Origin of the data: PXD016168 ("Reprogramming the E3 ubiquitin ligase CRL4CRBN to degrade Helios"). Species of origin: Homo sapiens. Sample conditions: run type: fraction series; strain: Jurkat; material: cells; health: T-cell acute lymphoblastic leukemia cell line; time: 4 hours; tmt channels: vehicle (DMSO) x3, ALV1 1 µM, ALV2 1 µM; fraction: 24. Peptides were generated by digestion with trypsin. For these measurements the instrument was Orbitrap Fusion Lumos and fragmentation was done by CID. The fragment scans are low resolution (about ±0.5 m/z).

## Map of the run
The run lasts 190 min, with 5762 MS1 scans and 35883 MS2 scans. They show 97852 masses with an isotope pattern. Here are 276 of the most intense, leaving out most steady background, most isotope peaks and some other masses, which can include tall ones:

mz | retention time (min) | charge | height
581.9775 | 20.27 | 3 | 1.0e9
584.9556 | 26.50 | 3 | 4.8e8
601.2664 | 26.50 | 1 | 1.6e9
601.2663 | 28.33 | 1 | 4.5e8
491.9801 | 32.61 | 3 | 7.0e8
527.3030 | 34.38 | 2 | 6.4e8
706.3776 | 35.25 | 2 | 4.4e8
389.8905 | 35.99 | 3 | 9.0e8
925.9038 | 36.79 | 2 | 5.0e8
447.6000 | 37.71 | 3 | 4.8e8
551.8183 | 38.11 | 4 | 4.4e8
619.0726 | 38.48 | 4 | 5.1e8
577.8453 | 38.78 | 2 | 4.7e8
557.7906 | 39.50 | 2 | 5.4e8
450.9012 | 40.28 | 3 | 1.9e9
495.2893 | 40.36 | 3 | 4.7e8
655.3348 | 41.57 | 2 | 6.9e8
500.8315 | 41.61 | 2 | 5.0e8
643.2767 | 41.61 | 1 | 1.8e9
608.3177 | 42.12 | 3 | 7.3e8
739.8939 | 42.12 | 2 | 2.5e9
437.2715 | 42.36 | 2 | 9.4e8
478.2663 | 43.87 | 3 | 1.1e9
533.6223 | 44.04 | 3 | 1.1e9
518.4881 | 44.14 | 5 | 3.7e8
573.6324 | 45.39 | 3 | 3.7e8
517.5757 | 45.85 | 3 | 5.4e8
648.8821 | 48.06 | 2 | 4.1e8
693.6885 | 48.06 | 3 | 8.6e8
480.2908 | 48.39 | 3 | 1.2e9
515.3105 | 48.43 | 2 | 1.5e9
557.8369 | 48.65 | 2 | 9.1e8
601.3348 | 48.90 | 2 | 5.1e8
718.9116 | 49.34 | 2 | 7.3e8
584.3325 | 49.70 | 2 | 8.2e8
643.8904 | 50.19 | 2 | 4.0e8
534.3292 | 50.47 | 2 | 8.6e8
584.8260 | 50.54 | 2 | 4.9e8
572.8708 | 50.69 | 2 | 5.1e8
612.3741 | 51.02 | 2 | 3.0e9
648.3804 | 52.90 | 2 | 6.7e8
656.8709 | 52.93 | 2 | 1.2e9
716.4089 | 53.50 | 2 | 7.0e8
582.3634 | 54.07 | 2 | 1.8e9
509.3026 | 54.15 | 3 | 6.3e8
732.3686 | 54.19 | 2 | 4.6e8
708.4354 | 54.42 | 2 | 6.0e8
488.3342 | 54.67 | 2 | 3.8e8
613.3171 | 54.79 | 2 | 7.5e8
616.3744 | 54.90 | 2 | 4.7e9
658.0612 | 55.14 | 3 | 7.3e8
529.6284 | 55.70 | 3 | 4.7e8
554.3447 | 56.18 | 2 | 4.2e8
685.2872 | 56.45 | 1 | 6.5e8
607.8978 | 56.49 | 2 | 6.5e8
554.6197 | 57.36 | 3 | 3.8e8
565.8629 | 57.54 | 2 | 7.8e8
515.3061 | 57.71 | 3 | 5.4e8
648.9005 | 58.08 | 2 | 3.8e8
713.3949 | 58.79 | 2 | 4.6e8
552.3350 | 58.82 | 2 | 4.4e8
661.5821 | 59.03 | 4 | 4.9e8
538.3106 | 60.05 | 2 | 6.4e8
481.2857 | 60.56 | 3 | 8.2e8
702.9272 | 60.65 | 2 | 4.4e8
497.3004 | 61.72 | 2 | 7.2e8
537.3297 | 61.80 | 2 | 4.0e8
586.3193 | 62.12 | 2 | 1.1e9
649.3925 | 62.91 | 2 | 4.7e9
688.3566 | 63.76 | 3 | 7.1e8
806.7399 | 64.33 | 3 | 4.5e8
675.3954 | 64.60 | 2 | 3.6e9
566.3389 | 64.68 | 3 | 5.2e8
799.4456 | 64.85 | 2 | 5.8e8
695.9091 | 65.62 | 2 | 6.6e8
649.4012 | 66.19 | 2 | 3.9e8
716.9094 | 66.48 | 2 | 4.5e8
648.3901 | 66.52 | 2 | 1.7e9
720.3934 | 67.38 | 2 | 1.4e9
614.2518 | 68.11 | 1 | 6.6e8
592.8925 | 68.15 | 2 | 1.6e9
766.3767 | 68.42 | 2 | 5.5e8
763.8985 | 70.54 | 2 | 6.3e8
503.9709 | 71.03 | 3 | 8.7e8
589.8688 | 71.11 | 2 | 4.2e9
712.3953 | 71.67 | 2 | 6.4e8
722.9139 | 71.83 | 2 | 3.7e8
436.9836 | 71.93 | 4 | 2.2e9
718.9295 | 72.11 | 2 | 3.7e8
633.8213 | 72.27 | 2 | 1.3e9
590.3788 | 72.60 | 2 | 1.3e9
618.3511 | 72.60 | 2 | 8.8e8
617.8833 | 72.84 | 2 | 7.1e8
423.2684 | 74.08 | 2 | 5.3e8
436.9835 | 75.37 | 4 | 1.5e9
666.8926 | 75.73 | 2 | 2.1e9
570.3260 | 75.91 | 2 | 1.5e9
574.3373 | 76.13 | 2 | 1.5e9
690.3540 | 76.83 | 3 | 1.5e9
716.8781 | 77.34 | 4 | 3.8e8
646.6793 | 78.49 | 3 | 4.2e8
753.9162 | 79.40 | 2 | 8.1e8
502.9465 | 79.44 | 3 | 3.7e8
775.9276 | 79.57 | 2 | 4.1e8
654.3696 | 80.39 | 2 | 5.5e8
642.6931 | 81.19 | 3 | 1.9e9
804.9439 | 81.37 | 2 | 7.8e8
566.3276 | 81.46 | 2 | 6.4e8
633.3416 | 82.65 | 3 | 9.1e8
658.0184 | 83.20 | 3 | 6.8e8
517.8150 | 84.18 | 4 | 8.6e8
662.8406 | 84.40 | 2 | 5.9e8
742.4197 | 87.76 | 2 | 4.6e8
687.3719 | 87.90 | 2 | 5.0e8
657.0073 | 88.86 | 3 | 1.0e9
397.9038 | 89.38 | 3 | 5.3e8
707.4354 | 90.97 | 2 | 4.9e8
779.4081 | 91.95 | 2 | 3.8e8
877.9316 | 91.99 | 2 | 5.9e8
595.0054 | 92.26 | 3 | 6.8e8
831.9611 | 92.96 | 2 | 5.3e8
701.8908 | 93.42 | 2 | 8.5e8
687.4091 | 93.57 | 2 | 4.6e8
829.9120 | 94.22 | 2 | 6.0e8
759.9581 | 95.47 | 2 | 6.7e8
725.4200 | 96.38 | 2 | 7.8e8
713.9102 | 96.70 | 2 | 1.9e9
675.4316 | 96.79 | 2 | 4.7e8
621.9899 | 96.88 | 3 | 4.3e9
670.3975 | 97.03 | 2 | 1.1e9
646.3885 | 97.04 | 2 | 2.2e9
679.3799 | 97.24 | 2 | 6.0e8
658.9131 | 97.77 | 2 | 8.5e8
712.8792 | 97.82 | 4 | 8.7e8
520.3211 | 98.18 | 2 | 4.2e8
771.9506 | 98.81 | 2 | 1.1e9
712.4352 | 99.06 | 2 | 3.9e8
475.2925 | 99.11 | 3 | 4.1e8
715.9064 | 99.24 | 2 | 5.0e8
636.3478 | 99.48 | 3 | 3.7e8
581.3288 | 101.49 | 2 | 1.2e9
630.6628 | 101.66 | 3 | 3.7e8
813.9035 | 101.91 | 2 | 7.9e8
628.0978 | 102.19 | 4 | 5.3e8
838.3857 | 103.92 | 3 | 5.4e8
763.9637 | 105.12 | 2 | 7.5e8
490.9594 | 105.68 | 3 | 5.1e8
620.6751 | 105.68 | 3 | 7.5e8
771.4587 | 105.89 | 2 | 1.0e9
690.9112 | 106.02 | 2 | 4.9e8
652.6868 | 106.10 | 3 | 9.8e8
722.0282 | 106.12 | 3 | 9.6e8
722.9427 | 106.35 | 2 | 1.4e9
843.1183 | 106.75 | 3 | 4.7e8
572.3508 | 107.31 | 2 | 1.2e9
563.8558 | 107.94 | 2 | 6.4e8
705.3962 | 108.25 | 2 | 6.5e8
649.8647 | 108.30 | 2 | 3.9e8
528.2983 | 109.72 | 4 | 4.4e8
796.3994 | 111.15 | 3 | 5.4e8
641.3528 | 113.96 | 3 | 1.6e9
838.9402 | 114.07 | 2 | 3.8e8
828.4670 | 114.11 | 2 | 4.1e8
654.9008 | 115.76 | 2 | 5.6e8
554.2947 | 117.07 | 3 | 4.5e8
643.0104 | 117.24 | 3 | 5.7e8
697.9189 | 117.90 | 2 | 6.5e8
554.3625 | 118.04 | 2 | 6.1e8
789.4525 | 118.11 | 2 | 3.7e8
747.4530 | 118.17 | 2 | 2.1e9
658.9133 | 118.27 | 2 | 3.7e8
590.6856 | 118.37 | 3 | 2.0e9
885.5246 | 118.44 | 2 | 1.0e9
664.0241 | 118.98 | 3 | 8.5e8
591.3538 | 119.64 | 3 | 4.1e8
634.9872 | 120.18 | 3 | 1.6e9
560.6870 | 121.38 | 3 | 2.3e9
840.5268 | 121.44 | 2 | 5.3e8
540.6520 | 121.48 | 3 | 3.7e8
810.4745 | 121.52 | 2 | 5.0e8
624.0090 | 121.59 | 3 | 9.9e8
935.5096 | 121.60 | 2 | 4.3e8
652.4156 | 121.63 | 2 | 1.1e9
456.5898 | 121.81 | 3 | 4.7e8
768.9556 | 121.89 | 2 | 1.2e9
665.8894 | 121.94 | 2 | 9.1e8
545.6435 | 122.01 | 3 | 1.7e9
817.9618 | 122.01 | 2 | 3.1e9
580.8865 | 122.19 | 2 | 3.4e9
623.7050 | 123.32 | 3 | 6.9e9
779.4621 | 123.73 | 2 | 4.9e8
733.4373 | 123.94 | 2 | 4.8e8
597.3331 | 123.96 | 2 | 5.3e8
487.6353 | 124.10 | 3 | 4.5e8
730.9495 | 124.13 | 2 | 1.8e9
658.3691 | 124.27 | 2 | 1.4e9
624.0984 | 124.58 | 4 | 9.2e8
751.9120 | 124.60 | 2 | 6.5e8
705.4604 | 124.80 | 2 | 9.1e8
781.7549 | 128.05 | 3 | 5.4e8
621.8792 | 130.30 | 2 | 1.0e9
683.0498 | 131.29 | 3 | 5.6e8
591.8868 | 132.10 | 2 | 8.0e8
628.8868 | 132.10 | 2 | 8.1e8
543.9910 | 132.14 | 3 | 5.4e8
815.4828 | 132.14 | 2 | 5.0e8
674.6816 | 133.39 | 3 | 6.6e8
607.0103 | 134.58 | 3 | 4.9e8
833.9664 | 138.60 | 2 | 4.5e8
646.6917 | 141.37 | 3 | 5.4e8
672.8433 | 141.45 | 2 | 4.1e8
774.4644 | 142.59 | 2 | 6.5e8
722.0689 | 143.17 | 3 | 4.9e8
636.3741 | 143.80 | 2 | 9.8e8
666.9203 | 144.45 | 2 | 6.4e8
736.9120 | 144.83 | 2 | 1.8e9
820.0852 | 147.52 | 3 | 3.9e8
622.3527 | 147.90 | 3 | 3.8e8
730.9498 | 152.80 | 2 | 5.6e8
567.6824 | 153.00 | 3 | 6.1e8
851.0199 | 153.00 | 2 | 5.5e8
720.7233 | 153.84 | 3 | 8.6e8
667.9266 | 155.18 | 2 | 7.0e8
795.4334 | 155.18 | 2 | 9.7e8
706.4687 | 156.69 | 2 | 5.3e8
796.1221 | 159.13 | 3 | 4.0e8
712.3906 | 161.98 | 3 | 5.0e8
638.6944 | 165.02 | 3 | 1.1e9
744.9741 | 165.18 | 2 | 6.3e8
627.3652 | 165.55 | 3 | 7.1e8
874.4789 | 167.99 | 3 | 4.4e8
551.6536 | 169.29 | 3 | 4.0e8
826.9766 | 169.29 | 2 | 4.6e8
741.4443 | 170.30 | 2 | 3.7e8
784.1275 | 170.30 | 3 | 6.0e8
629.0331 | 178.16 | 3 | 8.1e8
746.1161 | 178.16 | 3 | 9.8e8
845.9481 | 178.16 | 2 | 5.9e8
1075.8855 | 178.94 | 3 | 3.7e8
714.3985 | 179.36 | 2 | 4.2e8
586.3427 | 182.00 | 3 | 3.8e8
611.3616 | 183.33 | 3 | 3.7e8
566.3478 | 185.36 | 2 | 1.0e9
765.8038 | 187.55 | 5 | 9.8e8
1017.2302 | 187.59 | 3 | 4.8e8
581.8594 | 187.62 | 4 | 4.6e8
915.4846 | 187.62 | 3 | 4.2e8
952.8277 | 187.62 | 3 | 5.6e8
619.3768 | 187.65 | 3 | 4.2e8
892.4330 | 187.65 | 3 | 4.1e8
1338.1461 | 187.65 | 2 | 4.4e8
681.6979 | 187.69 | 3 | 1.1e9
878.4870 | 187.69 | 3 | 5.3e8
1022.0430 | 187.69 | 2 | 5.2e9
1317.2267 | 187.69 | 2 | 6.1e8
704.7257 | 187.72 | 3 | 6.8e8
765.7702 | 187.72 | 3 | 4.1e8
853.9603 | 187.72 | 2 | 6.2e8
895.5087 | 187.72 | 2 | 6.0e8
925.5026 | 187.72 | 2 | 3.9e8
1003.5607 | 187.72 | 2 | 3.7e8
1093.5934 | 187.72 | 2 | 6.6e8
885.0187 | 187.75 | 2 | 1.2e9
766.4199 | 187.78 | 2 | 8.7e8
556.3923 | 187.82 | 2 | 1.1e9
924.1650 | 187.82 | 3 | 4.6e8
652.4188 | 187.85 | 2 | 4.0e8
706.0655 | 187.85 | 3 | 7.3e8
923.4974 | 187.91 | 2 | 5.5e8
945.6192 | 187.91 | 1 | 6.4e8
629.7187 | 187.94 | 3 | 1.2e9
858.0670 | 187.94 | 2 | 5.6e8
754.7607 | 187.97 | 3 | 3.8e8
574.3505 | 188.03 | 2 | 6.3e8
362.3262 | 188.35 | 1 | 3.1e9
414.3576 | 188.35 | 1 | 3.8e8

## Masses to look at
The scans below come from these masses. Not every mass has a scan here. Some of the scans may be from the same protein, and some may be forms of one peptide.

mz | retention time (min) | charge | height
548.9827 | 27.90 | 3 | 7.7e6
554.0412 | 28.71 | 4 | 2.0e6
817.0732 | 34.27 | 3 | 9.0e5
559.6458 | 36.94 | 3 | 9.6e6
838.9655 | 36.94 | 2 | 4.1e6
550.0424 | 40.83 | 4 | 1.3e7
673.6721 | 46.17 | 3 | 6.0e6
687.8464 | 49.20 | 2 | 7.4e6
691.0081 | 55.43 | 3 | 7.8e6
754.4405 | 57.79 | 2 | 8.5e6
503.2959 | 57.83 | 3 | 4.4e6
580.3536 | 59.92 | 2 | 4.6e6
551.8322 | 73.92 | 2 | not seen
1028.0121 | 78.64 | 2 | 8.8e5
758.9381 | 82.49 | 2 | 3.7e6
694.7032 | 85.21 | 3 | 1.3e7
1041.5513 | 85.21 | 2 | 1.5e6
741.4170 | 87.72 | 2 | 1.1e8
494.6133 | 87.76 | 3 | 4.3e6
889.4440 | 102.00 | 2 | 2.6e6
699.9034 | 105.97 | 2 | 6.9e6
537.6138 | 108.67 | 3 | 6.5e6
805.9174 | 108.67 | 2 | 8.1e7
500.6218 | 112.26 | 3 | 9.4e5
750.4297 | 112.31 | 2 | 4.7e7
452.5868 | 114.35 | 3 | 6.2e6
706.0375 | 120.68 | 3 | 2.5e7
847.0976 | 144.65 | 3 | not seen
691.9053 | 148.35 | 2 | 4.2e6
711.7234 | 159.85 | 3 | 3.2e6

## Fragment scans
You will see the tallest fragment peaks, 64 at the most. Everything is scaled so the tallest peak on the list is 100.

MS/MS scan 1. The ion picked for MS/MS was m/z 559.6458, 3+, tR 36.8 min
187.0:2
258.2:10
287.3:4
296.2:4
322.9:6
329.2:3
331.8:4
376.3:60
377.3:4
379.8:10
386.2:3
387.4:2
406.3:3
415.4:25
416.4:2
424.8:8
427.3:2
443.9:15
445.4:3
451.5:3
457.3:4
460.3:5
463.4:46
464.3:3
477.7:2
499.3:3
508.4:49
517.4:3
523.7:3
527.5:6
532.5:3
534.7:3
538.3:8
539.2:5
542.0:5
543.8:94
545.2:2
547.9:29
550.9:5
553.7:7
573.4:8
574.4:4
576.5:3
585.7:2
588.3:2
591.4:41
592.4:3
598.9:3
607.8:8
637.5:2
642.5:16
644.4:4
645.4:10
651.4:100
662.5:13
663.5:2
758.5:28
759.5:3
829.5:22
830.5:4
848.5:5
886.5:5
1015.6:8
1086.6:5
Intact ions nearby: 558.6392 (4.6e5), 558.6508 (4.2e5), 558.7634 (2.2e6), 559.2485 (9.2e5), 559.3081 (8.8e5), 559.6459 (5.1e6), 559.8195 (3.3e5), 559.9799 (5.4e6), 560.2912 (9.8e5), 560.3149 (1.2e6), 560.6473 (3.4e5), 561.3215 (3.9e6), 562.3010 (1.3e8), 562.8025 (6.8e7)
Labelled peaks:
y(3)(2+) 296.2
y(4)(2+) 331.8
y(1) 376.3
y(1) iso1 377.3
b(6)(2+) 379.8
b(7)-H2O(2+) 406.3
b(7)(2+) 415.4
y(6)(2+) 424.8
b(8)(2+) 443.9
y(2)-H2O 445.4
y(7)(2+) 460.3
y(2) 463.4
y(2) iso1 464.3
b(9)(2+) 508.4
b(10)(2+) 543.8
y(3)-H2O 573.4
b(4) 588.3
y(3) 591.4
y(3) iso1 592.4
b(11)(2+) 607.8
b(12)-H2O(2+) 642.5
y(4)-H2O 644.4
b(5) or y(11)(2+) 645.4
b(12)(2+) 651.4
y(4) 662.5
y(4) iso1 663.5
b(6) 758.5
b(6) iso1 759.5
b(7) 829.5
y(6) 848.5
b(8) 886.5
b(9) 1015.6
b(10) 1086.6
Sequence: (tmt)-SAEAGIAGEAQSK(tmt) 0.99

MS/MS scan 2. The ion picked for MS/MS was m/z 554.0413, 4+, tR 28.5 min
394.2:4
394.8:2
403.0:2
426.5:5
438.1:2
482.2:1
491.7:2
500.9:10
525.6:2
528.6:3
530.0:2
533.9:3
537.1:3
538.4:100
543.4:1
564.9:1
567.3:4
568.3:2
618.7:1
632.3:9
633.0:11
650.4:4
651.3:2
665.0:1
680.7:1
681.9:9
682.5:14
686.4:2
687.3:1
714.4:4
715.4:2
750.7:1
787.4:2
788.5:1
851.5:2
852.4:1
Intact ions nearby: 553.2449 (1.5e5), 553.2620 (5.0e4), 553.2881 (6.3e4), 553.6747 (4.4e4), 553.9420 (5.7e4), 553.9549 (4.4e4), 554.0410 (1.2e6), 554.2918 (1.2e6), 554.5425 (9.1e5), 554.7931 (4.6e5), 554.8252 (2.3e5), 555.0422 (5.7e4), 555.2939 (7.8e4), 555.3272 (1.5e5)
Labelled peaks:
y(6)(2+) 426.5
b(9)(3+) 500.9
y(4) 567.3
y(4) iso1 568.3
b(7)(2+) 632.3
b(8)(2+) 681.9
y(5) 714.4
y(5) iso1 715.4
y(6) 851.5
y(6) iso1 852.4
Sequence: (tmt)-K(tmt)AESPEYVHM(ox)YTQR 0.99

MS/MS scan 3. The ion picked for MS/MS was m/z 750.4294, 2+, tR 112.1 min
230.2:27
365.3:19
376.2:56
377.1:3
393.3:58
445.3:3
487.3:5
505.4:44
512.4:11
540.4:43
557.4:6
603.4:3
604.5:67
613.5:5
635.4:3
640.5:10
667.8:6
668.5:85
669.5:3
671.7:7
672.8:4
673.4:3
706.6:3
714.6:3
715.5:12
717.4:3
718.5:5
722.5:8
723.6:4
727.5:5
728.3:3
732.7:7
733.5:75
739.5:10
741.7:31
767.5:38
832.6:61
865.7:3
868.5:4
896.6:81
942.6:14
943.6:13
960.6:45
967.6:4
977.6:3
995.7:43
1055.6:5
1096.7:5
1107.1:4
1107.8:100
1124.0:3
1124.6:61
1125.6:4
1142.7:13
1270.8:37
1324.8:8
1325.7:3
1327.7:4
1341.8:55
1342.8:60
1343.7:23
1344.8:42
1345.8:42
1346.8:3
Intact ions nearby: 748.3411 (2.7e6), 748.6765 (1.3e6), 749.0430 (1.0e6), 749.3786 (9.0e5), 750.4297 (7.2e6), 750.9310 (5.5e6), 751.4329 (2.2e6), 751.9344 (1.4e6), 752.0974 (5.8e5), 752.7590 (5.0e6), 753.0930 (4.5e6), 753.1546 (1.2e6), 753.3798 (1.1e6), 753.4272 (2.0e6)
Labelled peaks:
a(1) 365.3
y(1) 376.2
y(1) iso1 377.1
b(1) 393.3
y(2)-H2O 487.3
y(2) 505.4
a(2) 512.4
b(2) 540.4
y(3) 604.5
a(3) 640.5
b(3) 668.5
b(3) iso1 669.5
y(4)-H2O 715.5
y(4) 733.5
a(4) 739.5
parent-H2O(2+) 741.7
b(4) 767.5
y(5) 832.6
a(5) 868.5
b(5) 896.6
y(6)-H2O 942.6
y(6) 960.6
a(6) 967.6
b(6)-H2O 977.6
b(6) 995.7
a(7) 1096.7
y(7) 1107.8
b(7) 1124.6
b(7) iso1 1125.6
Sequence: (tmt)-YFQVEVEK(tmt) 0.99

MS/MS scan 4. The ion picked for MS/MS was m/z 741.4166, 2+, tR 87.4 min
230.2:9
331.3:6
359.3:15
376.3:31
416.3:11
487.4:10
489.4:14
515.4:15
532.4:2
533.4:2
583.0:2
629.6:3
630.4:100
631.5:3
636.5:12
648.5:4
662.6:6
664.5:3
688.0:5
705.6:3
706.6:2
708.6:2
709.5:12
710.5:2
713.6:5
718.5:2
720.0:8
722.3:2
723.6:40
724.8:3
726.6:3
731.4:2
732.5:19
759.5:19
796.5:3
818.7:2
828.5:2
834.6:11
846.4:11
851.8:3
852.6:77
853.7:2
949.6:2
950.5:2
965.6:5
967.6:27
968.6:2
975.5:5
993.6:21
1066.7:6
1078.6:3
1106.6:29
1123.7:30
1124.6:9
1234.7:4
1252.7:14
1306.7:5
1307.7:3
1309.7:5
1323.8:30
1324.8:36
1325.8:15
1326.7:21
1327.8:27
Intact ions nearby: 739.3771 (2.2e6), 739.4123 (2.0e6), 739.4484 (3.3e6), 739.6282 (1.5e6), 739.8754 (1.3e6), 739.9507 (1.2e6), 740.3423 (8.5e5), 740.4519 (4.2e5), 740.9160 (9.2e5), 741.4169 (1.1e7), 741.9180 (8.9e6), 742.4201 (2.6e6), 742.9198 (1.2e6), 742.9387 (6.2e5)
Labelled peaks:
a(1) 331.3
b(1) 359.3
y(1) 376.3
b(2) 416.3
a(3) 487.4
y(2) 489.4
b(3) 515.4
b(4) 630.4
b(4) iso1 631.5
y(3) 636.5
y(4)-H2O 705.6
y(4)-H2O iso1 706.6
y(4) 723.6
a(5) 731.4
parent-H2O(2+) 732.5
b(5) 759.5
b(6)-H2O 828.5
y(5)-H2O 834.6
b(6) 846.4
y(5) 852.6
y(5) iso1 853.7
y(6)-H2O 949.6
y(6)-NH3 950.5
a(7) 965.6
y(6) 967.6
y(6) iso1 968.6
b(7)-H2O 975.5
b(7) 993.6
y(7) 1066.7
a(8) 1078.6
b(8) 1106.6
y(8) 1123.7
y(8) iso1 1124.6
Sequence: (tmt)-EGVDESFIK(tmt) 0.99

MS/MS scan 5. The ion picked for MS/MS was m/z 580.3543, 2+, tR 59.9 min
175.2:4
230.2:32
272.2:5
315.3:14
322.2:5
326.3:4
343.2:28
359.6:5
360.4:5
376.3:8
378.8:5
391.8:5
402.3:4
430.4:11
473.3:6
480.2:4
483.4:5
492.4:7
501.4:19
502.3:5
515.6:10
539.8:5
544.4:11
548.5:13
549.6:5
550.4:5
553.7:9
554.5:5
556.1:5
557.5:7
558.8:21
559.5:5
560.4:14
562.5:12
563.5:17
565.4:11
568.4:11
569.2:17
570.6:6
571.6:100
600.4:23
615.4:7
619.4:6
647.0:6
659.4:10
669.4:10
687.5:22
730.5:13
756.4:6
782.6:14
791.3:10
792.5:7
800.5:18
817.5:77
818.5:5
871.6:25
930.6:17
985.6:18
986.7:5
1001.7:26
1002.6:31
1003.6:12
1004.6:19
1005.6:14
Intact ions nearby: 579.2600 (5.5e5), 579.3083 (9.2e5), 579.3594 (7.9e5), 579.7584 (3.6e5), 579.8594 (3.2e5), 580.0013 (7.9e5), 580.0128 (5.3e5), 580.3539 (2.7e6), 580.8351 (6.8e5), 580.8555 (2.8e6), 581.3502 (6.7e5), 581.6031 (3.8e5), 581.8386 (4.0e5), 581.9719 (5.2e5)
Labelled peaks:
y(1) 175.2
y(2)-NH3 272.2
a(1) 315.3
b(1) or y(3)-NH3 343.2
y(3) 360.4
a(2) 402.3
b(2) 430.4
b(3)-H2O 483.4
b(3) 501.4
b(3) iso1 502.3
y(5) 560.4
parent-H2O(2+) 571.6
b(4) 600.4
y(6) 659.4
b(5)-H2O 669.4
b(5) 687.5
y(7) 730.5
b(6)-H2O 782.6
b(6) 800.5
y(8) 817.5
y(8) iso1 818.5
b(7) 871.6
b(8) 985.6
b(8) iso1 986.7
Sequence: (tmt)-ISAVSLANR 0.99

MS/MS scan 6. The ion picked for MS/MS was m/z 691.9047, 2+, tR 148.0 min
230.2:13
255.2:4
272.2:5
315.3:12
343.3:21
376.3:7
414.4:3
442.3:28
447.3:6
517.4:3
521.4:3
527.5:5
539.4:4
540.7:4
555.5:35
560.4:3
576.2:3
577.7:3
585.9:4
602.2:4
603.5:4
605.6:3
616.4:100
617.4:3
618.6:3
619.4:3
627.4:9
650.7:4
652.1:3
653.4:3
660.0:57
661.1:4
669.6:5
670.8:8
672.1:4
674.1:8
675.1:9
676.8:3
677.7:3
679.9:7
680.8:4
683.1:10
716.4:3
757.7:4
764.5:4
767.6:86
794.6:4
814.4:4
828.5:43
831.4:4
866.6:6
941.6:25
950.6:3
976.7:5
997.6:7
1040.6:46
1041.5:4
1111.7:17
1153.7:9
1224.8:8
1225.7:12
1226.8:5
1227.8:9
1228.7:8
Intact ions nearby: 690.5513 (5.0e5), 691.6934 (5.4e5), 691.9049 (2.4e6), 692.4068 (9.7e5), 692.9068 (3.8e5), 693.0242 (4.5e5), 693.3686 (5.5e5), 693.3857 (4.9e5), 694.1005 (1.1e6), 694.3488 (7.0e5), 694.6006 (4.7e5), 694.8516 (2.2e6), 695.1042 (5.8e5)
Labelled peaks:
y(2)-NH3 255.2
y(2) 272.2
a(1) 315.3
b(1) 343.3
a(2) 414.4
b(2) 442.3
y(4) 517.4
a(3) 527.5
b(3) 555.5
y(5) 616.4
y(5) iso1 617.4
parent-H2O(2+) 683.1
b(5) 767.6
y(7) 828.5
b(6) 866.6
y(8) 941.6
b(7) 997.6
y(9) 1040.6
y(9) iso1 1041.5
b(8) 1111.7
Sequence: (tmt)-IVLPDVMNPR 0.99

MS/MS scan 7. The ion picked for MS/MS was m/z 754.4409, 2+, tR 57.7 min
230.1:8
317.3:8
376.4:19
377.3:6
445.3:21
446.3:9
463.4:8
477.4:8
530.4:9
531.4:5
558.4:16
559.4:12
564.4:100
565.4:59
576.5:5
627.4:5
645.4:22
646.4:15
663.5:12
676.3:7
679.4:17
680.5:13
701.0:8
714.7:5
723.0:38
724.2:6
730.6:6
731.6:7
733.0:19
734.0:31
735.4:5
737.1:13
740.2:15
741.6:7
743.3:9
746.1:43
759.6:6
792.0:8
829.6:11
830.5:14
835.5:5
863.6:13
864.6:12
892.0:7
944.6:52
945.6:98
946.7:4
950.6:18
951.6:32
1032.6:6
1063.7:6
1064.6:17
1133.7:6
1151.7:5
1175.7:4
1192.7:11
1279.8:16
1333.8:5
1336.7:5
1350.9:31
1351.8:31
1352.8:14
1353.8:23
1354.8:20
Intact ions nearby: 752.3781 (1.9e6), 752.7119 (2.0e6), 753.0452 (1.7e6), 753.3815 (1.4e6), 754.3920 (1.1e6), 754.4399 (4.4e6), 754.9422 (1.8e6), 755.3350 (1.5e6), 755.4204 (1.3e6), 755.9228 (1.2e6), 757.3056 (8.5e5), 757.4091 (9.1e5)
Labelled peaks:
b(1) 317.3
y(1) 376.4
y(1) iso1 377.3
b(2) 445.3
b(2) iso1 446.3
y(2) 477.4
a(3) 530.4
b(3) 558.4
y(3) 564.4
b(4)-H2O 627.4
b(4) 645.4
y(4) 679.4
a(5) 730.6
b(5)-NH3 741.6
b(6) 829.6
y(6) 863.6
b(7) 944.6
y(7) 950.6
y(8) 1063.7
Sequence: (tmt)-SQLSLADSTK(tmt) 0.99

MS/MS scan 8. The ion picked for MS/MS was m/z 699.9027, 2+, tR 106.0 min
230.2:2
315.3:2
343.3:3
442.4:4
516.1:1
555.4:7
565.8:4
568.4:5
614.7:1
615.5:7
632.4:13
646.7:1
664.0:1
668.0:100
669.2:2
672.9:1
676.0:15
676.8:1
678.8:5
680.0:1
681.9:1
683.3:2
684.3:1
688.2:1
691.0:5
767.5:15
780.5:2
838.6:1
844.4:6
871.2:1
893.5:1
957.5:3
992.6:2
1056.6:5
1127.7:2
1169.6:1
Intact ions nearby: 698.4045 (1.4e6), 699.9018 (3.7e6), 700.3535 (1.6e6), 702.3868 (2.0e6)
Against scan 6, the neutral mass is about 16.00 Da heavier. The peaks in common include scan 6's b(1), b(2), b(3) and b(5). Shifted by that mass: scan 6's b(8) to 1127.7, y(5) to 632.4, y(7) to 844.4, y(8) to 957.5, y(9) to 1056.6.
Labelled peaks:
a(1) 315.3
b(1) 343.3
b(2) 442.4
b(3) 555.4
y(5)-NH3 615.5
y(5) 632.4
parent-H2O(2+) 691.0
b(5) 767.5
y(7) 844.4
y(8) 957.5
y(9) 1056.6
b(8) 1127.7
Sequence: (tmt)-IVLPDVM(ox)NPR 0.99

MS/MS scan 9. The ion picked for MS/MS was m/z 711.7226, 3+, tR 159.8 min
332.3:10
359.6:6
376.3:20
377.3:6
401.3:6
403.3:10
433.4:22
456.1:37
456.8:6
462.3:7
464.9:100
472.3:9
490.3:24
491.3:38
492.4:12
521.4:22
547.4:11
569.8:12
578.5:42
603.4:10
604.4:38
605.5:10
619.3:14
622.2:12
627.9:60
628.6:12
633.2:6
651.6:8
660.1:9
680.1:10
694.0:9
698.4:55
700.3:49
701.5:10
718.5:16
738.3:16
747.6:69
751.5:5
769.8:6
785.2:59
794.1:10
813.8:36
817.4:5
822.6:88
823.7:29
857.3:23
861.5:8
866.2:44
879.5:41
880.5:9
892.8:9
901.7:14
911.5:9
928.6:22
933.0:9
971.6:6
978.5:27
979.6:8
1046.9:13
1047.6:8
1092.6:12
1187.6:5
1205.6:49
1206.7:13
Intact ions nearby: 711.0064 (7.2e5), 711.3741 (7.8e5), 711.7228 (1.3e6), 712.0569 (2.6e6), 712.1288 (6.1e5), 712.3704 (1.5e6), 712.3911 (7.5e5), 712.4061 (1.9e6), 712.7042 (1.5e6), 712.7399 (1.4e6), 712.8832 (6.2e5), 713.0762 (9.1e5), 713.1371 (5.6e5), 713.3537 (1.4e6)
Labelled peaks:
b(3) 332.3
y(1) 376.3
y(1) iso1 377.3
b(4) 403.3
y(2) 433.4
a(5) 462.3
y(7)(2+) 464.9
b(5)-H2O 472.3
b(5) 490.3
y(8)(2+) 521.4
y(3) 547.4
y(9)(2+) 578.5
b(11)(2+) 603.4
y(4) 604.4
y(4) iso1 605.5
y(10)(2+) 627.9
b(7)-H2O 698.4
y(5) 718.5
b(15)-H2O(2+) 785.2
b(15)(2+) 794.1
y(13)(2+) 822.6
b(8)-H2O 861.5
y(14)(2+) 866.2
b(17)(2+) or b(8) 879.5
y(15)(2+) 901.7
y(7)-NH3 911.5
y(7) 928.6
b(9) 978.5
b(9) iso1 979.6
b(10) 1092.6
b(11)-H2O 1187.6
b(11) 1205.6
b(11) iso1 1206.7
Sequence: AFLASPEYVNLPINGNGK(tmt) 0.99

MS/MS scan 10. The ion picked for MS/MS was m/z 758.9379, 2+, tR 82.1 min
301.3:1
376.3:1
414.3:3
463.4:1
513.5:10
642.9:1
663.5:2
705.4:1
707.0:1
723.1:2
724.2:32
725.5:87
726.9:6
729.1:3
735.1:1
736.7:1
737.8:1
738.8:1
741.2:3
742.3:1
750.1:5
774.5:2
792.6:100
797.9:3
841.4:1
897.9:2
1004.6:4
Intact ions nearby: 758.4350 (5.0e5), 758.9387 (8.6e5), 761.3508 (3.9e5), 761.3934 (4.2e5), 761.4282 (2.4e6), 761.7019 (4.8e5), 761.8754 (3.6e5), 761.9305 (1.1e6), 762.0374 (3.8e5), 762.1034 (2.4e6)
Labelled peaks:
b(1) 301.3
b(2) 414.3
b(3) 513.5
b(5) 725.5
parent-H2O(2+) 750.1
y(8) 792.6
y(10) 1004.6
Sequence: (tmt)-ALVPDPPGPPTAR 0.90

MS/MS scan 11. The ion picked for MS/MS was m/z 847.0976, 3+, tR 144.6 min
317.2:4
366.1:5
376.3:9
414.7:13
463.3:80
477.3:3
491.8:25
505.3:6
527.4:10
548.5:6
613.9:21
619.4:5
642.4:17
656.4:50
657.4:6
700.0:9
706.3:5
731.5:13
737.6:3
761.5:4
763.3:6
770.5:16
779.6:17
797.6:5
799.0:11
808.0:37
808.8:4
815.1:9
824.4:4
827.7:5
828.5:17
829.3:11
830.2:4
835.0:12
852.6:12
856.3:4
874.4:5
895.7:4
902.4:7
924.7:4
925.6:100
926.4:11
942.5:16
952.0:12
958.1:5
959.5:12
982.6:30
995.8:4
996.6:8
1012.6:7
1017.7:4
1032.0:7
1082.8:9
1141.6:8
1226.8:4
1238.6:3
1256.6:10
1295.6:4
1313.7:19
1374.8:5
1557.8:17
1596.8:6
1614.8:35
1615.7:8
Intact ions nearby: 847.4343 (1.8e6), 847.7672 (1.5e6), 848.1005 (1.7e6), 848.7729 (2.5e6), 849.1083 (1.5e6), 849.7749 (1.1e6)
Labelled peaks:
b(1) 317.2
y(1) 376.3
y(5)(2+) 414.7
y(6)(2+) 463.3
y(7)(2+) 491.8
y(2) 505.3
b(3) 527.4
y(9)(2+) 613.9
y(10)(2+) 642.4
b(4) 656.4
y(11)(2+) 700.0
y(4) 731.5
b(12)-H2O(2+) 770.5
b(12)(2+) 779.6
b(13)-H2O(2+) 799.0
b(13)(2+) 808.0
y(5) 828.5
b(6) 852.6
y(6) 925.6
y(6) iso1 926.4
y(15)(2+) 942.5
y(7) 982.6
b(7) 1012.6
b(18)(2+) 1082.8
b(8) 1141.6
y(9) 1226.8
b(9)-H2O 1238.6
b(9) 1256.6
b(10)-H2O 1295.6
b(10) 1313.7
b(12) 1557.8
b(13)-H2O 1596.8
b(13) 1614.8
b(13) iso1 1615.7
Sequence: (tmt)-SPLEPVC(cam)EDGPFGPPPEEK(tmt) 0.99

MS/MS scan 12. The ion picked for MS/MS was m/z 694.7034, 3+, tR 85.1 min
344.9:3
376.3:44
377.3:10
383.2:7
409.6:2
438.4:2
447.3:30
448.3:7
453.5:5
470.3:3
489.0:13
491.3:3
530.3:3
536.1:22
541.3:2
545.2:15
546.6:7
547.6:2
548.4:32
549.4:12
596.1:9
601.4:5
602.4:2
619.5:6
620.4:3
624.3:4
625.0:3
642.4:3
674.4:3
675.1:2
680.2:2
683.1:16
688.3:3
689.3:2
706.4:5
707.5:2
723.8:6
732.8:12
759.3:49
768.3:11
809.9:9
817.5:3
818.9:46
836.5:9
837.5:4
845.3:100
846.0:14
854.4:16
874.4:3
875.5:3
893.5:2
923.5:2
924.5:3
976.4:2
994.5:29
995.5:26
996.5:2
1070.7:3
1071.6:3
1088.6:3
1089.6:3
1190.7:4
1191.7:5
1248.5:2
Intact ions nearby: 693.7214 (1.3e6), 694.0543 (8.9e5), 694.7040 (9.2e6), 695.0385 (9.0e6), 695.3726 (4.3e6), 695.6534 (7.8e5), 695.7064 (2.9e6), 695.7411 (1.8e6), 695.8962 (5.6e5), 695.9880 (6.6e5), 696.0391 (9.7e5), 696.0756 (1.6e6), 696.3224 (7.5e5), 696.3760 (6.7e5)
Labelled peaks:
y(1) 376.3
y(1) iso1 377.3
y(2) 447.3
y(2) iso1 448.3
b(2) 491.3
y(9)(2+) 545.2
y(3) 548.4
y(3) iso1 549.4
b(9)(2+) 596.1
y(4)-H2O 601.4
y(4) 619.5
y(4) iso1 620.4
y(5) 706.4
y(5) iso1 707.5
b(12)(2+) 732.8
b(13)-H2O(2+) 759.3
b(13)(2+) 768.3
y(6)-H2O 817.5
b(14)(2+) 818.9
b(5) 836.5
b(5) iso1 837.5
b(15)-H2O(2+) 845.3
b(15)(2+) 854.4
b(6) 923.5
b(7)-H2O 976.4
b(7) 994.5
y(9)-NH3 1071.6
y(9) 1088.6
b(9) 1190.7
Sequence: (tmt)-TC(cam)PTFSAPVGESATAK(tmt) 0.99

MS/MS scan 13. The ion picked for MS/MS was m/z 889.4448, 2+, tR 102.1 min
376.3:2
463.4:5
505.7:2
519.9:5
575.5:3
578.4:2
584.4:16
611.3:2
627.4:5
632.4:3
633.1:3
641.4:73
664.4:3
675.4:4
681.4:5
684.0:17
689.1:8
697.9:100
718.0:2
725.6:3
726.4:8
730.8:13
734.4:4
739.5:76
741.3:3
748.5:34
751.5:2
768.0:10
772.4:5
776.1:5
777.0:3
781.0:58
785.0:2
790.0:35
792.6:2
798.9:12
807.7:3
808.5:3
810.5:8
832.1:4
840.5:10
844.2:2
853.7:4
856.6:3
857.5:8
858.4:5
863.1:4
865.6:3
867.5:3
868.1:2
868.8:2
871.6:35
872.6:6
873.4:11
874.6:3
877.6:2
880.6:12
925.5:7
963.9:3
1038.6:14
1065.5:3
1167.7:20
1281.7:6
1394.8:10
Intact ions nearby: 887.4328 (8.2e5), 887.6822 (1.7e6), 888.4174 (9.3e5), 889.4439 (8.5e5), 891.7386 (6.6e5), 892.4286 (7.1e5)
Labelled peaks:
b(8)(2+) 584.4
y(5) 611.3
b(9)(2+) 641.4
b(4)-NH3 664.4
b(4) 681.4
b(10)-H2O(2+) 689.1
b(10)(2+) 697.9
b(11)-H2O(2+) 739.5
b(11)(2+) 748.5
b(5)-H2O 792.6
b(12)(2+) 798.9
b(5) 810.5
parent-H2O(2+) 880.6
b(6) 925.5
b(7) 1038.6
b(8) 1167.7
b(9) 1281.7
b(10) 1394.8
Sequence: (tmt)-INSHEDLENLTTY 0.99

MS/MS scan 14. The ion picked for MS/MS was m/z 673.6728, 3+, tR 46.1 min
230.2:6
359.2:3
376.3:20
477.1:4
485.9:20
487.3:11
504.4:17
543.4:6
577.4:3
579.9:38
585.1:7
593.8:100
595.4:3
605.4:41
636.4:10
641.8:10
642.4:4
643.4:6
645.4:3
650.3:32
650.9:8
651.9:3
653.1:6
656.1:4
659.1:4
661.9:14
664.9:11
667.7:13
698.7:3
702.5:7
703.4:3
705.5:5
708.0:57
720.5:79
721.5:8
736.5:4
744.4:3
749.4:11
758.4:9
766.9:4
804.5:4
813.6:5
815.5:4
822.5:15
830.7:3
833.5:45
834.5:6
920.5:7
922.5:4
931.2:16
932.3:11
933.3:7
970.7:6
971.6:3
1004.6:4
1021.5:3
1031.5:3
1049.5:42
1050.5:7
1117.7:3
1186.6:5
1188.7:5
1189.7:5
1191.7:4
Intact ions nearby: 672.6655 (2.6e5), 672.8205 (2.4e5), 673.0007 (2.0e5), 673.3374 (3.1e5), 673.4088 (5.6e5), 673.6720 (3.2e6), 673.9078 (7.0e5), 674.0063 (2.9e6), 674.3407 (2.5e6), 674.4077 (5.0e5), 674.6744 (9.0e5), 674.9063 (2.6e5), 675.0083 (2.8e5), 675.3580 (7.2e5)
Labelled peaks:
y(1) 376.3
y(6)(2+) 485.9
b(2) 487.3
y(2) 504.4
y(8)(2+) or b(7)(2+) 593.8
y(3) 605.4
a(3) 645.4
b(8)(2+) 650.3
y(9)-H2O(2+) 664.9
parent-H2O(3+) 667.7
y(4)-H2O 702.5
b(9)(2+) 708.0
y(4) 720.5
y(4) iso1 721.5
b(10)-H2O(2+) 749.4
y(10)(2+) 766.9
y(5) 833.5
y(5) iso1 834.5
b(5) 920.5
y(6) 970.7
y(6) iso1 971.6
b(6)-H2O 1031.5
b(6) 1049.5
b(6) iso1 1050.5
b(7) 1186.6
Sequence: (tmt)-EQWC(cam)SEHLDTQK(tmt) 0.99

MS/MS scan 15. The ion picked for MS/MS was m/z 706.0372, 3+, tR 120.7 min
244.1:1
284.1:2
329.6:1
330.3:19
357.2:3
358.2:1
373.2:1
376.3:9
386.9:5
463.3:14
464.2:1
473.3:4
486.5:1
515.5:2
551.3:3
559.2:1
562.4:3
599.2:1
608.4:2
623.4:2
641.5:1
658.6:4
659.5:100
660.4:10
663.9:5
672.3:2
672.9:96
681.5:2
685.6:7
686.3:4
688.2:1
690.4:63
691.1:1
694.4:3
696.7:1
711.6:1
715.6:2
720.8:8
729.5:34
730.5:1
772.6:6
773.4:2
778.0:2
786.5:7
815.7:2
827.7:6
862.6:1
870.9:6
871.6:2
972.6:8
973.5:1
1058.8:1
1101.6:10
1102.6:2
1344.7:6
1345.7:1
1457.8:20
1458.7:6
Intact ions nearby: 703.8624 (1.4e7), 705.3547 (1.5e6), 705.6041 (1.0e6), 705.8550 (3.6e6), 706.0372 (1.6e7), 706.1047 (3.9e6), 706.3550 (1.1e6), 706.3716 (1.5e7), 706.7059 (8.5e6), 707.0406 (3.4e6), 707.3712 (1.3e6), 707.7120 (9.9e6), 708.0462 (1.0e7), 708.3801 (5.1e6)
Labelled peaks:
a(1) or y(4)(2+) 330.3
y(1) 376.3
y(5)(2+) 386.9
y(2) 463.3
y(2) iso1 464.2
b(2) 473.3
b(7)(2+) 551.3
y(3) 562.4
b(8)(2+) 608.4
y(4) 659.5
y(4) iso1 660.4
b(9)-H2O(2+) 663.9
b(9)(2+) 672.9
b(10)-H2O(2+) or b(10)-NH3(2+) 720.8
b(10)(2+) 729.5
y(5) 772.6
y(5) iso1 773.4
b(5) 786.5
b(12)(2+) 827.7
b(6) 972.6
b(6) iso1 973.5
b(7) 1101.6
b(7) iso1 1102.6
b(9) 1344.7
b(9) iso1 1345.7
b(10) 1457.8
b(10) iso1 1458.7
Sequence: (tmt)-QDPDTWENELPVSK(tmt) 0.99

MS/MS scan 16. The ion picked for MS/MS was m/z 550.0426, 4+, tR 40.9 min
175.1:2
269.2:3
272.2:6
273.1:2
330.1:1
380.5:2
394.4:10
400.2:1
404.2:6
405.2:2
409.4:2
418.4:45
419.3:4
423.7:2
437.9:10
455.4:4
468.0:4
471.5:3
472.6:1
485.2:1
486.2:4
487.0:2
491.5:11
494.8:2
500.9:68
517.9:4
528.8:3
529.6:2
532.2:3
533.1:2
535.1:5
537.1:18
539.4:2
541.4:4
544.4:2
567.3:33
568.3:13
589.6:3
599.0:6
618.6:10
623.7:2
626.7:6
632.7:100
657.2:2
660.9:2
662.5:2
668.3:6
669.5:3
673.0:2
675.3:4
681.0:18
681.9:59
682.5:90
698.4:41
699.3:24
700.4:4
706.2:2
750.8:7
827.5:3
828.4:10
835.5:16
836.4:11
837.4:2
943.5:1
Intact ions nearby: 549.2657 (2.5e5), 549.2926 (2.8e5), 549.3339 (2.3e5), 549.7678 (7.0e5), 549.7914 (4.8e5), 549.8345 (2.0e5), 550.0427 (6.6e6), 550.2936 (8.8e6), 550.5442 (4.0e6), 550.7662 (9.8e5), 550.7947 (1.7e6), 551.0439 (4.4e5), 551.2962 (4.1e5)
Relative to scan 2, the neutral mass is about 15.99 Da lighter. The peaks in common include that scan's b(8)(2+), b(9)(3+) and y(4). Shifted by that mass, divided by the ion's charge: scan 2's y(5) to 698.4, y(6) to 835.5, y(6)(2+) to 418.4.
Labelled peaks:
y(1) 175.1
b(3)(2+) 394.4
y(3) 404.2
y(3) iso1 405.2
y(6)(2+) 418.4
b(4)(2+) 437.9
y(7)(2+) 468.0
b(9)(3+) 500.9
y(4) 567.3
y(4) iso1 568.3
b(7)(2+) or b(12)(3+) 632.7
b(8)(2+) 681.9
y(5) 698.4
y(5) iso1 699.3
y(6) 835.5
Sequence: (tmt)-K(tmt)AESPEYVHMYTQR 0.99

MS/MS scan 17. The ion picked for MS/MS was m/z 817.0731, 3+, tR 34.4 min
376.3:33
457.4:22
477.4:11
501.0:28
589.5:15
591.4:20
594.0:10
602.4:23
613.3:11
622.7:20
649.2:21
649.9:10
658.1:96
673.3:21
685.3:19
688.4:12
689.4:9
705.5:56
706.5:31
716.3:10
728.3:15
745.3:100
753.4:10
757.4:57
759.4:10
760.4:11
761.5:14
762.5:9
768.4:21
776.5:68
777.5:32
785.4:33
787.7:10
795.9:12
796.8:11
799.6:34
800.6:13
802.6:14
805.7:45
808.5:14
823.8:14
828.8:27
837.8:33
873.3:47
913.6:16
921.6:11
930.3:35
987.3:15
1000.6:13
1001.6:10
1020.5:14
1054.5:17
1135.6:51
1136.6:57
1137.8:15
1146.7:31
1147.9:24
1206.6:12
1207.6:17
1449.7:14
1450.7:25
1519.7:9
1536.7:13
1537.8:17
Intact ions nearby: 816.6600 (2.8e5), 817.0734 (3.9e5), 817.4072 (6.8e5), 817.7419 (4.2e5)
Labelled peaks:
y(1) 376.3
y(6)(2+) 457.4
y(2) 477.4
y(7)(2+) 501.0
y(3) 591.4
y(9)(2+) 594.0
y(10)(2+) 622.7
y(11)(2+) 658.1
y(4)-NH3 688.4
y(4) 705.5
y(4) iso1 706.5
y(5)-NH3 759.4
b(5) 761.5
b(5) iso1 762.5
y(5) 776.5
y(5) iso1 777.5
b(14)(2+) 837.8
b(15)(2+) 873.3
y(6) 913.6
b(6) 921.6
b(16)(2+) 930.3
b(17)(2+) 987.3
y(7) 1000.6
y(7) iso1 1001.6
b(7) 1020.5
y(18)(2+) 1054.5
b(8) 1135.6
b(9) 1206.6
b(12) 1449.7
b(13) 1536.7
Sequence: (tmt)-LSTTEC(cam)VDAGGESHANNTK(tmt) 0.99

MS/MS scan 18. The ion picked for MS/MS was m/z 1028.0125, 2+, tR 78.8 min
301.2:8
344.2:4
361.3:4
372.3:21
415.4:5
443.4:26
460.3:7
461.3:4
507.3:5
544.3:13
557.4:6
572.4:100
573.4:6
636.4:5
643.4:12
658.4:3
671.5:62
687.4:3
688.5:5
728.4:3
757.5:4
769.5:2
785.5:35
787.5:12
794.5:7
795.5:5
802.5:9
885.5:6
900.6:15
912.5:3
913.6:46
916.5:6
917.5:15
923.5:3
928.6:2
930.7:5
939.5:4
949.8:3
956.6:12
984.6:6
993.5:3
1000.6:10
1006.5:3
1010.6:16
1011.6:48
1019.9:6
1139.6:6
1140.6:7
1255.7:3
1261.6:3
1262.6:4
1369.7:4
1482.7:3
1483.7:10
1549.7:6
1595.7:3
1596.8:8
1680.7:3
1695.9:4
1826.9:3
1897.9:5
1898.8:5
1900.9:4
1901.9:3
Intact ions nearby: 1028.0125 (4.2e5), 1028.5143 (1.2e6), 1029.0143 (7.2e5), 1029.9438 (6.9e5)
Labelled peaks:
b(1) 361.3
b(2)-NH3 443.4
b(2) 460.3
y(2) 507.3
y(3) 636.4
b(4) 687.4
y(5) 794.5
b(6) 916.5
y(6) 923.5
y(7)-H2O 1006.5
y(8) 1139.6
b(9) 1261.6
y(11) 1482.7
y(12) 1595.7
Sequence: (tmt)-MVINNDDTESAEMK(tmt) 0.90

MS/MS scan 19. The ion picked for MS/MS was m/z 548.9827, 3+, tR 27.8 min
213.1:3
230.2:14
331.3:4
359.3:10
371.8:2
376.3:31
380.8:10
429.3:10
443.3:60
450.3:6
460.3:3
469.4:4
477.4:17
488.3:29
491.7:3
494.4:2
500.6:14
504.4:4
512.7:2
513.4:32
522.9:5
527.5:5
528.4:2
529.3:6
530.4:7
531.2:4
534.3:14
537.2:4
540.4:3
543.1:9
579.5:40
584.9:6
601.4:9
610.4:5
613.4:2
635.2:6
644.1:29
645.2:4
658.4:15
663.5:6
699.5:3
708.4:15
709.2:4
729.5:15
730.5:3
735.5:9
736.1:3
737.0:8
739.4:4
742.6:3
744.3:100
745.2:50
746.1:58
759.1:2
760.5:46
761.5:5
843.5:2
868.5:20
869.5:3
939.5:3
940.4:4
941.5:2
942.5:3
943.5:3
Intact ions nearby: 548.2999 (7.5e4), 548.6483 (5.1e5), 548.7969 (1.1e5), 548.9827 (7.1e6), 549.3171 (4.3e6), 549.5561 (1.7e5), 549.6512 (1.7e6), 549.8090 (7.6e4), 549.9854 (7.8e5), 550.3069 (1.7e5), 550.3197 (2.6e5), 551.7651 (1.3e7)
Labelled peaks:
a(1) 331.3
b(1) 359.3
y(1) 376.3
y(5)(2+) 380.8
b(6)(2+) 443.3
y(2) 477.4
b(2) 488.3
y(7)(2+) 494.4
y(8)(2+) 522.9
y(3)-H2O 530.4
parent-H2O(3+) 543.1
y(9)(2+) 579.5
b(9)(2+) 584.9
b(3) 601.4
y(10)(2+) 644.1
b(4) 658.4
y(4) 663.5
b(5) 729.5
b(5) iso1 730.5
y(5) 760.5
y(5) iso1 761.5
b(6)-NH3 868.5
b(6)-NH3 iso1 869.5
Sequence: (tmt)-EELGARPDATK(tmt) 0.99

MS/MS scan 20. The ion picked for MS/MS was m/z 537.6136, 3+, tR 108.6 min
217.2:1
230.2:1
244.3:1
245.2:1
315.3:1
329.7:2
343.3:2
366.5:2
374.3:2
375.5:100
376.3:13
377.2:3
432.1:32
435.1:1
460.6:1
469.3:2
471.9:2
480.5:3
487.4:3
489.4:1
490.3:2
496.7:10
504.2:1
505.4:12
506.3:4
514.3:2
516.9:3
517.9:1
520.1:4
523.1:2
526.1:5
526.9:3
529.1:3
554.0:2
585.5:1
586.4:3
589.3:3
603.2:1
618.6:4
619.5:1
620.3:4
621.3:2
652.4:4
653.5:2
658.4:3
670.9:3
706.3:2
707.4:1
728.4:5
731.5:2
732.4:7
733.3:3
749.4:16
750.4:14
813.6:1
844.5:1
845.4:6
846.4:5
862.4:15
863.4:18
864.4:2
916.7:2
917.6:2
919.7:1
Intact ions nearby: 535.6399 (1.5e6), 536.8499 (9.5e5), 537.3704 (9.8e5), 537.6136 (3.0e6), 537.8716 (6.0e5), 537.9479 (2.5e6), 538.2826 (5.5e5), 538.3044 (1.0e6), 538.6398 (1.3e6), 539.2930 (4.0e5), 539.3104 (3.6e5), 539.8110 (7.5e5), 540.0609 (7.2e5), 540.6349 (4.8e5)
Labelled peaks:
b(7)(2+) or y(4)(2+) 375.5
y(1) 376.3
y(1) iso1 377.2
b(8)(2+) or y(5)(2+) 432.1
y(6)(2+) 496.7
y(2) 505.4
y(2) iso1 506.3
b(6) 620.3
b(6) iso1 621.3
y(3) 652.4
y(4) 749.4
b(8) 862.4
Sequence: GVDYNAEIPFEK(tmt) 0.99

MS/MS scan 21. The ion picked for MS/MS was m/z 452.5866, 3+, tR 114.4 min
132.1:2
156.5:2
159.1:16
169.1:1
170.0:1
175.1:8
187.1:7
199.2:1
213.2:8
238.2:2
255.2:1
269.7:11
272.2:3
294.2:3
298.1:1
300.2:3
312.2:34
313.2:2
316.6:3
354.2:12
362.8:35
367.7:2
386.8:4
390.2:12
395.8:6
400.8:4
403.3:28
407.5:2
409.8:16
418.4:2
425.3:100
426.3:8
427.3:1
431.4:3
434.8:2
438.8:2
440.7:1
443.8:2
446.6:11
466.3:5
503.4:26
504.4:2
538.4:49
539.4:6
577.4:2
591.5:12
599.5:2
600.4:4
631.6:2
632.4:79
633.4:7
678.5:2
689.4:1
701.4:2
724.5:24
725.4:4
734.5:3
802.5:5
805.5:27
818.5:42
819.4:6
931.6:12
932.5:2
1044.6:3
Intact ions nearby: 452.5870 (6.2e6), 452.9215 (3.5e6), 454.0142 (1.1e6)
Labelled peaks:
imm W 159.1
y(1) 175.1
y(3)(2+) 213.2
y(4)(2+) 269.7
y(2)-H2O 294.2
y(2) 312.2
y(5)(2+) 362.8
b(1) 390.2
b(4)-H2O(2+) 400.8
b(4)(2+) 409.8
y(6)-H2O(2+) 418.4
y(3) 425.3
y(3) iso1 426.3
parent-H2O(3+) 446.6
b(5)(2+) 466.3
b(2) 503.4
b(2) iso1 504.4
y(4) 538.4
y(4) iso1 539.4
b(7)(2+) 591.5
b(3) 632.4
b(3) iso1 633.4
y(5) 724.5
y(5) iso1 725.4
b(4) 818.5
b(4) iso1 819.4
b(5) 931.6
b(5) iso1 932.5
b(6) 1044.6
Sequence: (tmt)-C(cam)LEWLIHR 0.99

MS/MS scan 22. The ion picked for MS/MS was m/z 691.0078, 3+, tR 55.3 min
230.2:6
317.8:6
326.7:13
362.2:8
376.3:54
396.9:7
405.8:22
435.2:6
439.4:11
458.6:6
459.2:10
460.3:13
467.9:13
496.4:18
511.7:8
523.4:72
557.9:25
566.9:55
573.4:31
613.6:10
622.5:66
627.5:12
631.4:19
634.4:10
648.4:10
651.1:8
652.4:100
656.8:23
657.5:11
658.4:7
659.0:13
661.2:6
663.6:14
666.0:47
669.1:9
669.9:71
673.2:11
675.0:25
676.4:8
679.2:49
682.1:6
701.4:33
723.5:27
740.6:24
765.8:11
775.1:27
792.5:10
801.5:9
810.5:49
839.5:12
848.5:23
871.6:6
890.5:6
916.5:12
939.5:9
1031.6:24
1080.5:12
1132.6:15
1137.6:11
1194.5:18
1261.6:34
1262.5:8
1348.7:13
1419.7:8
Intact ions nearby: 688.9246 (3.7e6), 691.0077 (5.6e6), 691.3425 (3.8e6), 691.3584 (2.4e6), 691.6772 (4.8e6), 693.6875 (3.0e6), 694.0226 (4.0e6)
Compared with scan 18, this peptide measures about 15.99 Da heavier. Shared peaks include that scan's b(2), b(6) and b(9). Moved by the same mass: that scan's y(2) to 523.4, y(3) to 652.4, y(5) to 810.5, y(6) to 939.5.
Labelled peaks:
y(3)(2+) 326.7
y(4)(2+) 362.2
y(1) 376.3
y(5)(2+) 405.8
b(2) 460.3
y(2) 523.4
b(8)-H2O(2+) 557.9
b(8)(2+) 566.9
b(3) 573.4
b(9)-H2O(2+) 622.5
b(9)(2+) 631.4
y(3)-H2O 634.4
y(3) 652.4
b(10)-H2O(2+) 666.0
b(10)(2+) 675.0
b(11)-H2O(2+) 701.4
y(4) 723.5
b(12)(2+) 775.1
y(5)-H2O 792.5
b(5) 801.5
y(5) 810.5
b(13)-H2O(2+) 839.5
b(13)(2+) 848.5
b(6) 916.5
y(6) 939.5
b(7) 1031.6
b(8) 1132.6
y(8)-H2O 1137.6
b(9) 1261.6
b(9) iso1 1262.5
b(10) 1348.7
b(11) 1419.7
Sequence: (tmt)-MVINNDDTESAEM(ox)K(tmt) 0.99

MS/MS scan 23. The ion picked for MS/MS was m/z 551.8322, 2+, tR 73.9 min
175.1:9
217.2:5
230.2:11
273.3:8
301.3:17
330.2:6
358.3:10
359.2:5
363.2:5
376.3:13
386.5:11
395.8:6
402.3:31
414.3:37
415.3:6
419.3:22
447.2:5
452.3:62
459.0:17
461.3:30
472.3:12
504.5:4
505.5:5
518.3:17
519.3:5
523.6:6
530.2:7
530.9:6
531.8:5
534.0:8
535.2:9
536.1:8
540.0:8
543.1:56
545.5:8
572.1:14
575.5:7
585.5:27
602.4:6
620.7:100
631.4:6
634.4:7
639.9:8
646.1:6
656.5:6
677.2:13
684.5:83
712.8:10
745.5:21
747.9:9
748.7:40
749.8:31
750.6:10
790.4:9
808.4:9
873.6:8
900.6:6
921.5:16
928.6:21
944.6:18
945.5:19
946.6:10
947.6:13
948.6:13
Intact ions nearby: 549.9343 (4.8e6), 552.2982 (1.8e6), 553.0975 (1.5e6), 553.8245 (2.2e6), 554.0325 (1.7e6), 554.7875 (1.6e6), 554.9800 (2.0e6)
Labelled peaks:
y(1) 175.1
a(1) 330.2
b(1) 358.3
y(3)-NH3 402.3
y(3) 419.3
b(2) 472.3
y(4) 518.3
y(4) iso1 519.3
parent-H2O(2+) 543.1
b(3) 585.5
y(5) 631.4
a(4) 656.5
b(4) 684.5
y(6) 745.5
a(6) 900.6
b(6) 928.6
Sequence: (tmt)-QNLVPFR 0.95

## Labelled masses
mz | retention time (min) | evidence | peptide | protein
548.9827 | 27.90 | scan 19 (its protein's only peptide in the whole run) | (tmt)-EELGARPDATK(tmt) | ITGAL (rests on one peptide)
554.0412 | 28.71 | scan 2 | (tmt)-K(tmt)AESPEYVHM(ox)YTQR | FAM111A
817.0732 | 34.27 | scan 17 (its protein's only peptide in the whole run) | (tmt)-LSTTEC(cam)VDAGGESHANNTK(tmt) | PXDN (rests on one peptide)
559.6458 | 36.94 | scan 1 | (tmt)-SAEAGIAGEAQSK(tmt) | DHX29
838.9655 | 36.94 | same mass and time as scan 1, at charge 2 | (tmt)-SAEAGIAGEAQSK(tmt) | DHX29
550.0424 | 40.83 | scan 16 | (tmt)-K(tmt)AESPEYVHMYTQR | FAM111A
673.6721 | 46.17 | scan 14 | (tmt)-EQWC(cam)SEHLDTQK(tmt) | KIF20A
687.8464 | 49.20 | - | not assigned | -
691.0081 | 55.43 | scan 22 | (tmt)-MVINNDDTESAEM(ox)K(tmt) | HEATR1
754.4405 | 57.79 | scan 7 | (tmt)-SQLSLADSTK(tmt) | CCDC71L
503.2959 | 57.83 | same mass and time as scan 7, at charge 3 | (tmt)-SQLSLADSTK(tmt) | CCDC71L
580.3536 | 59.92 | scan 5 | (tmt)-ISAVSLANR | DHX29
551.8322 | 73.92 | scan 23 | (tmt)-QNLVPFR | KIF20A
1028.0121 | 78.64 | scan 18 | (tmt)-MVINNDDTESAEMK(tmt) | HEATR1
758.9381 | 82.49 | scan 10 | (tmt)-ALVPDPPGPPTAR | CCDC71L
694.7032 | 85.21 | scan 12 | (tmt)-TC(cam)PTFSAPVGESATAK(tmt) | FIGNL1
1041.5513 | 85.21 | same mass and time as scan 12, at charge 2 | (tmt)-TC(cam)PTFSAPVGESATAK(tmt) | FIGNL1
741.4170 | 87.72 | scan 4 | (tmt)-EGVDESFIK(tmt) | HEATR1
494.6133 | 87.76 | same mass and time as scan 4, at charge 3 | (tmt)-EGVDESFIK(tmt) | HEATR1
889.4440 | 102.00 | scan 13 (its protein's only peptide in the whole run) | (tmt)-INSHEDLENLTTY | PMS1 (rests on one peptide)
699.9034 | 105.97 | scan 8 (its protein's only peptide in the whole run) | (tmt)-IVLPDVM(ox)NPR | ZBTB43 (rests on one peptide)
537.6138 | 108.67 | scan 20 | GVDYNAEIPFEK(tmt) | CDC5L
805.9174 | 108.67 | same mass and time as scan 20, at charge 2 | GVDYNAEIPFEK(tmt) | CDC5L
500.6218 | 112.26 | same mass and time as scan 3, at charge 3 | (tmt)-YFQVEVEK(tmt) | FAM111A
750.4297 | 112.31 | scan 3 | (tmt)-YFQVEVEK(tmt) | FAM111A
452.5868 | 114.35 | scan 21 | (tmt)-C(cam)LEWLIHR | HEATR1
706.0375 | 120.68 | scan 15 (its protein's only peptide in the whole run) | (tmt)-QDPDTWENELPVSK(tmt) | USP13 (rests on one peptide)
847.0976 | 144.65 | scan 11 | (tmt)-SPLEPVC(cam)EDGPFGPPPEEK(tmt) | TBC1D1
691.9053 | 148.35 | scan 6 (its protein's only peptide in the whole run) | (tmt)-IVLPDVMNPR | ZBTB43 (rests on one peptide)
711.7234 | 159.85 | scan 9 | AFLASPEYVNLPINGNGK(tmt) | GSTP1

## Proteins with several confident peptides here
- Scans 1 and 5: 2 peptides of ATP-dependent RNA helicase DHX29 (DHX29, Q7Z478). These scans cover residues 27-39 and 633-641 of its 1369 residues.
- Scans 2, 3 and 16: 2 peptides of Serine protease FAM111A (FAM111A, Q96PZ2). These scans cover residues 263-270 and 505-518 of its 611 residues.
- Scans 4, 18, 21 and 22: 3 peptides of HEAT repeat-containing protein 1 (HEATR1, Q9H583). These scans cover residues 113-120, 511-519 and 607-620 of its 2144 residues.
- Scans 7 and 10: 2 peptides of Coiled-coil domain-containing protein 71L (CCDC71L, Q8N9Z2). These scans cover residues 45-54 and 106-118 of its 235 residues.
- Scans 14 and 23: 2 peptides of Kinesin-like protein KIF20A (KIF20A, O95235). These scans cover residues 454-460 and 604-615 of its 890 residues.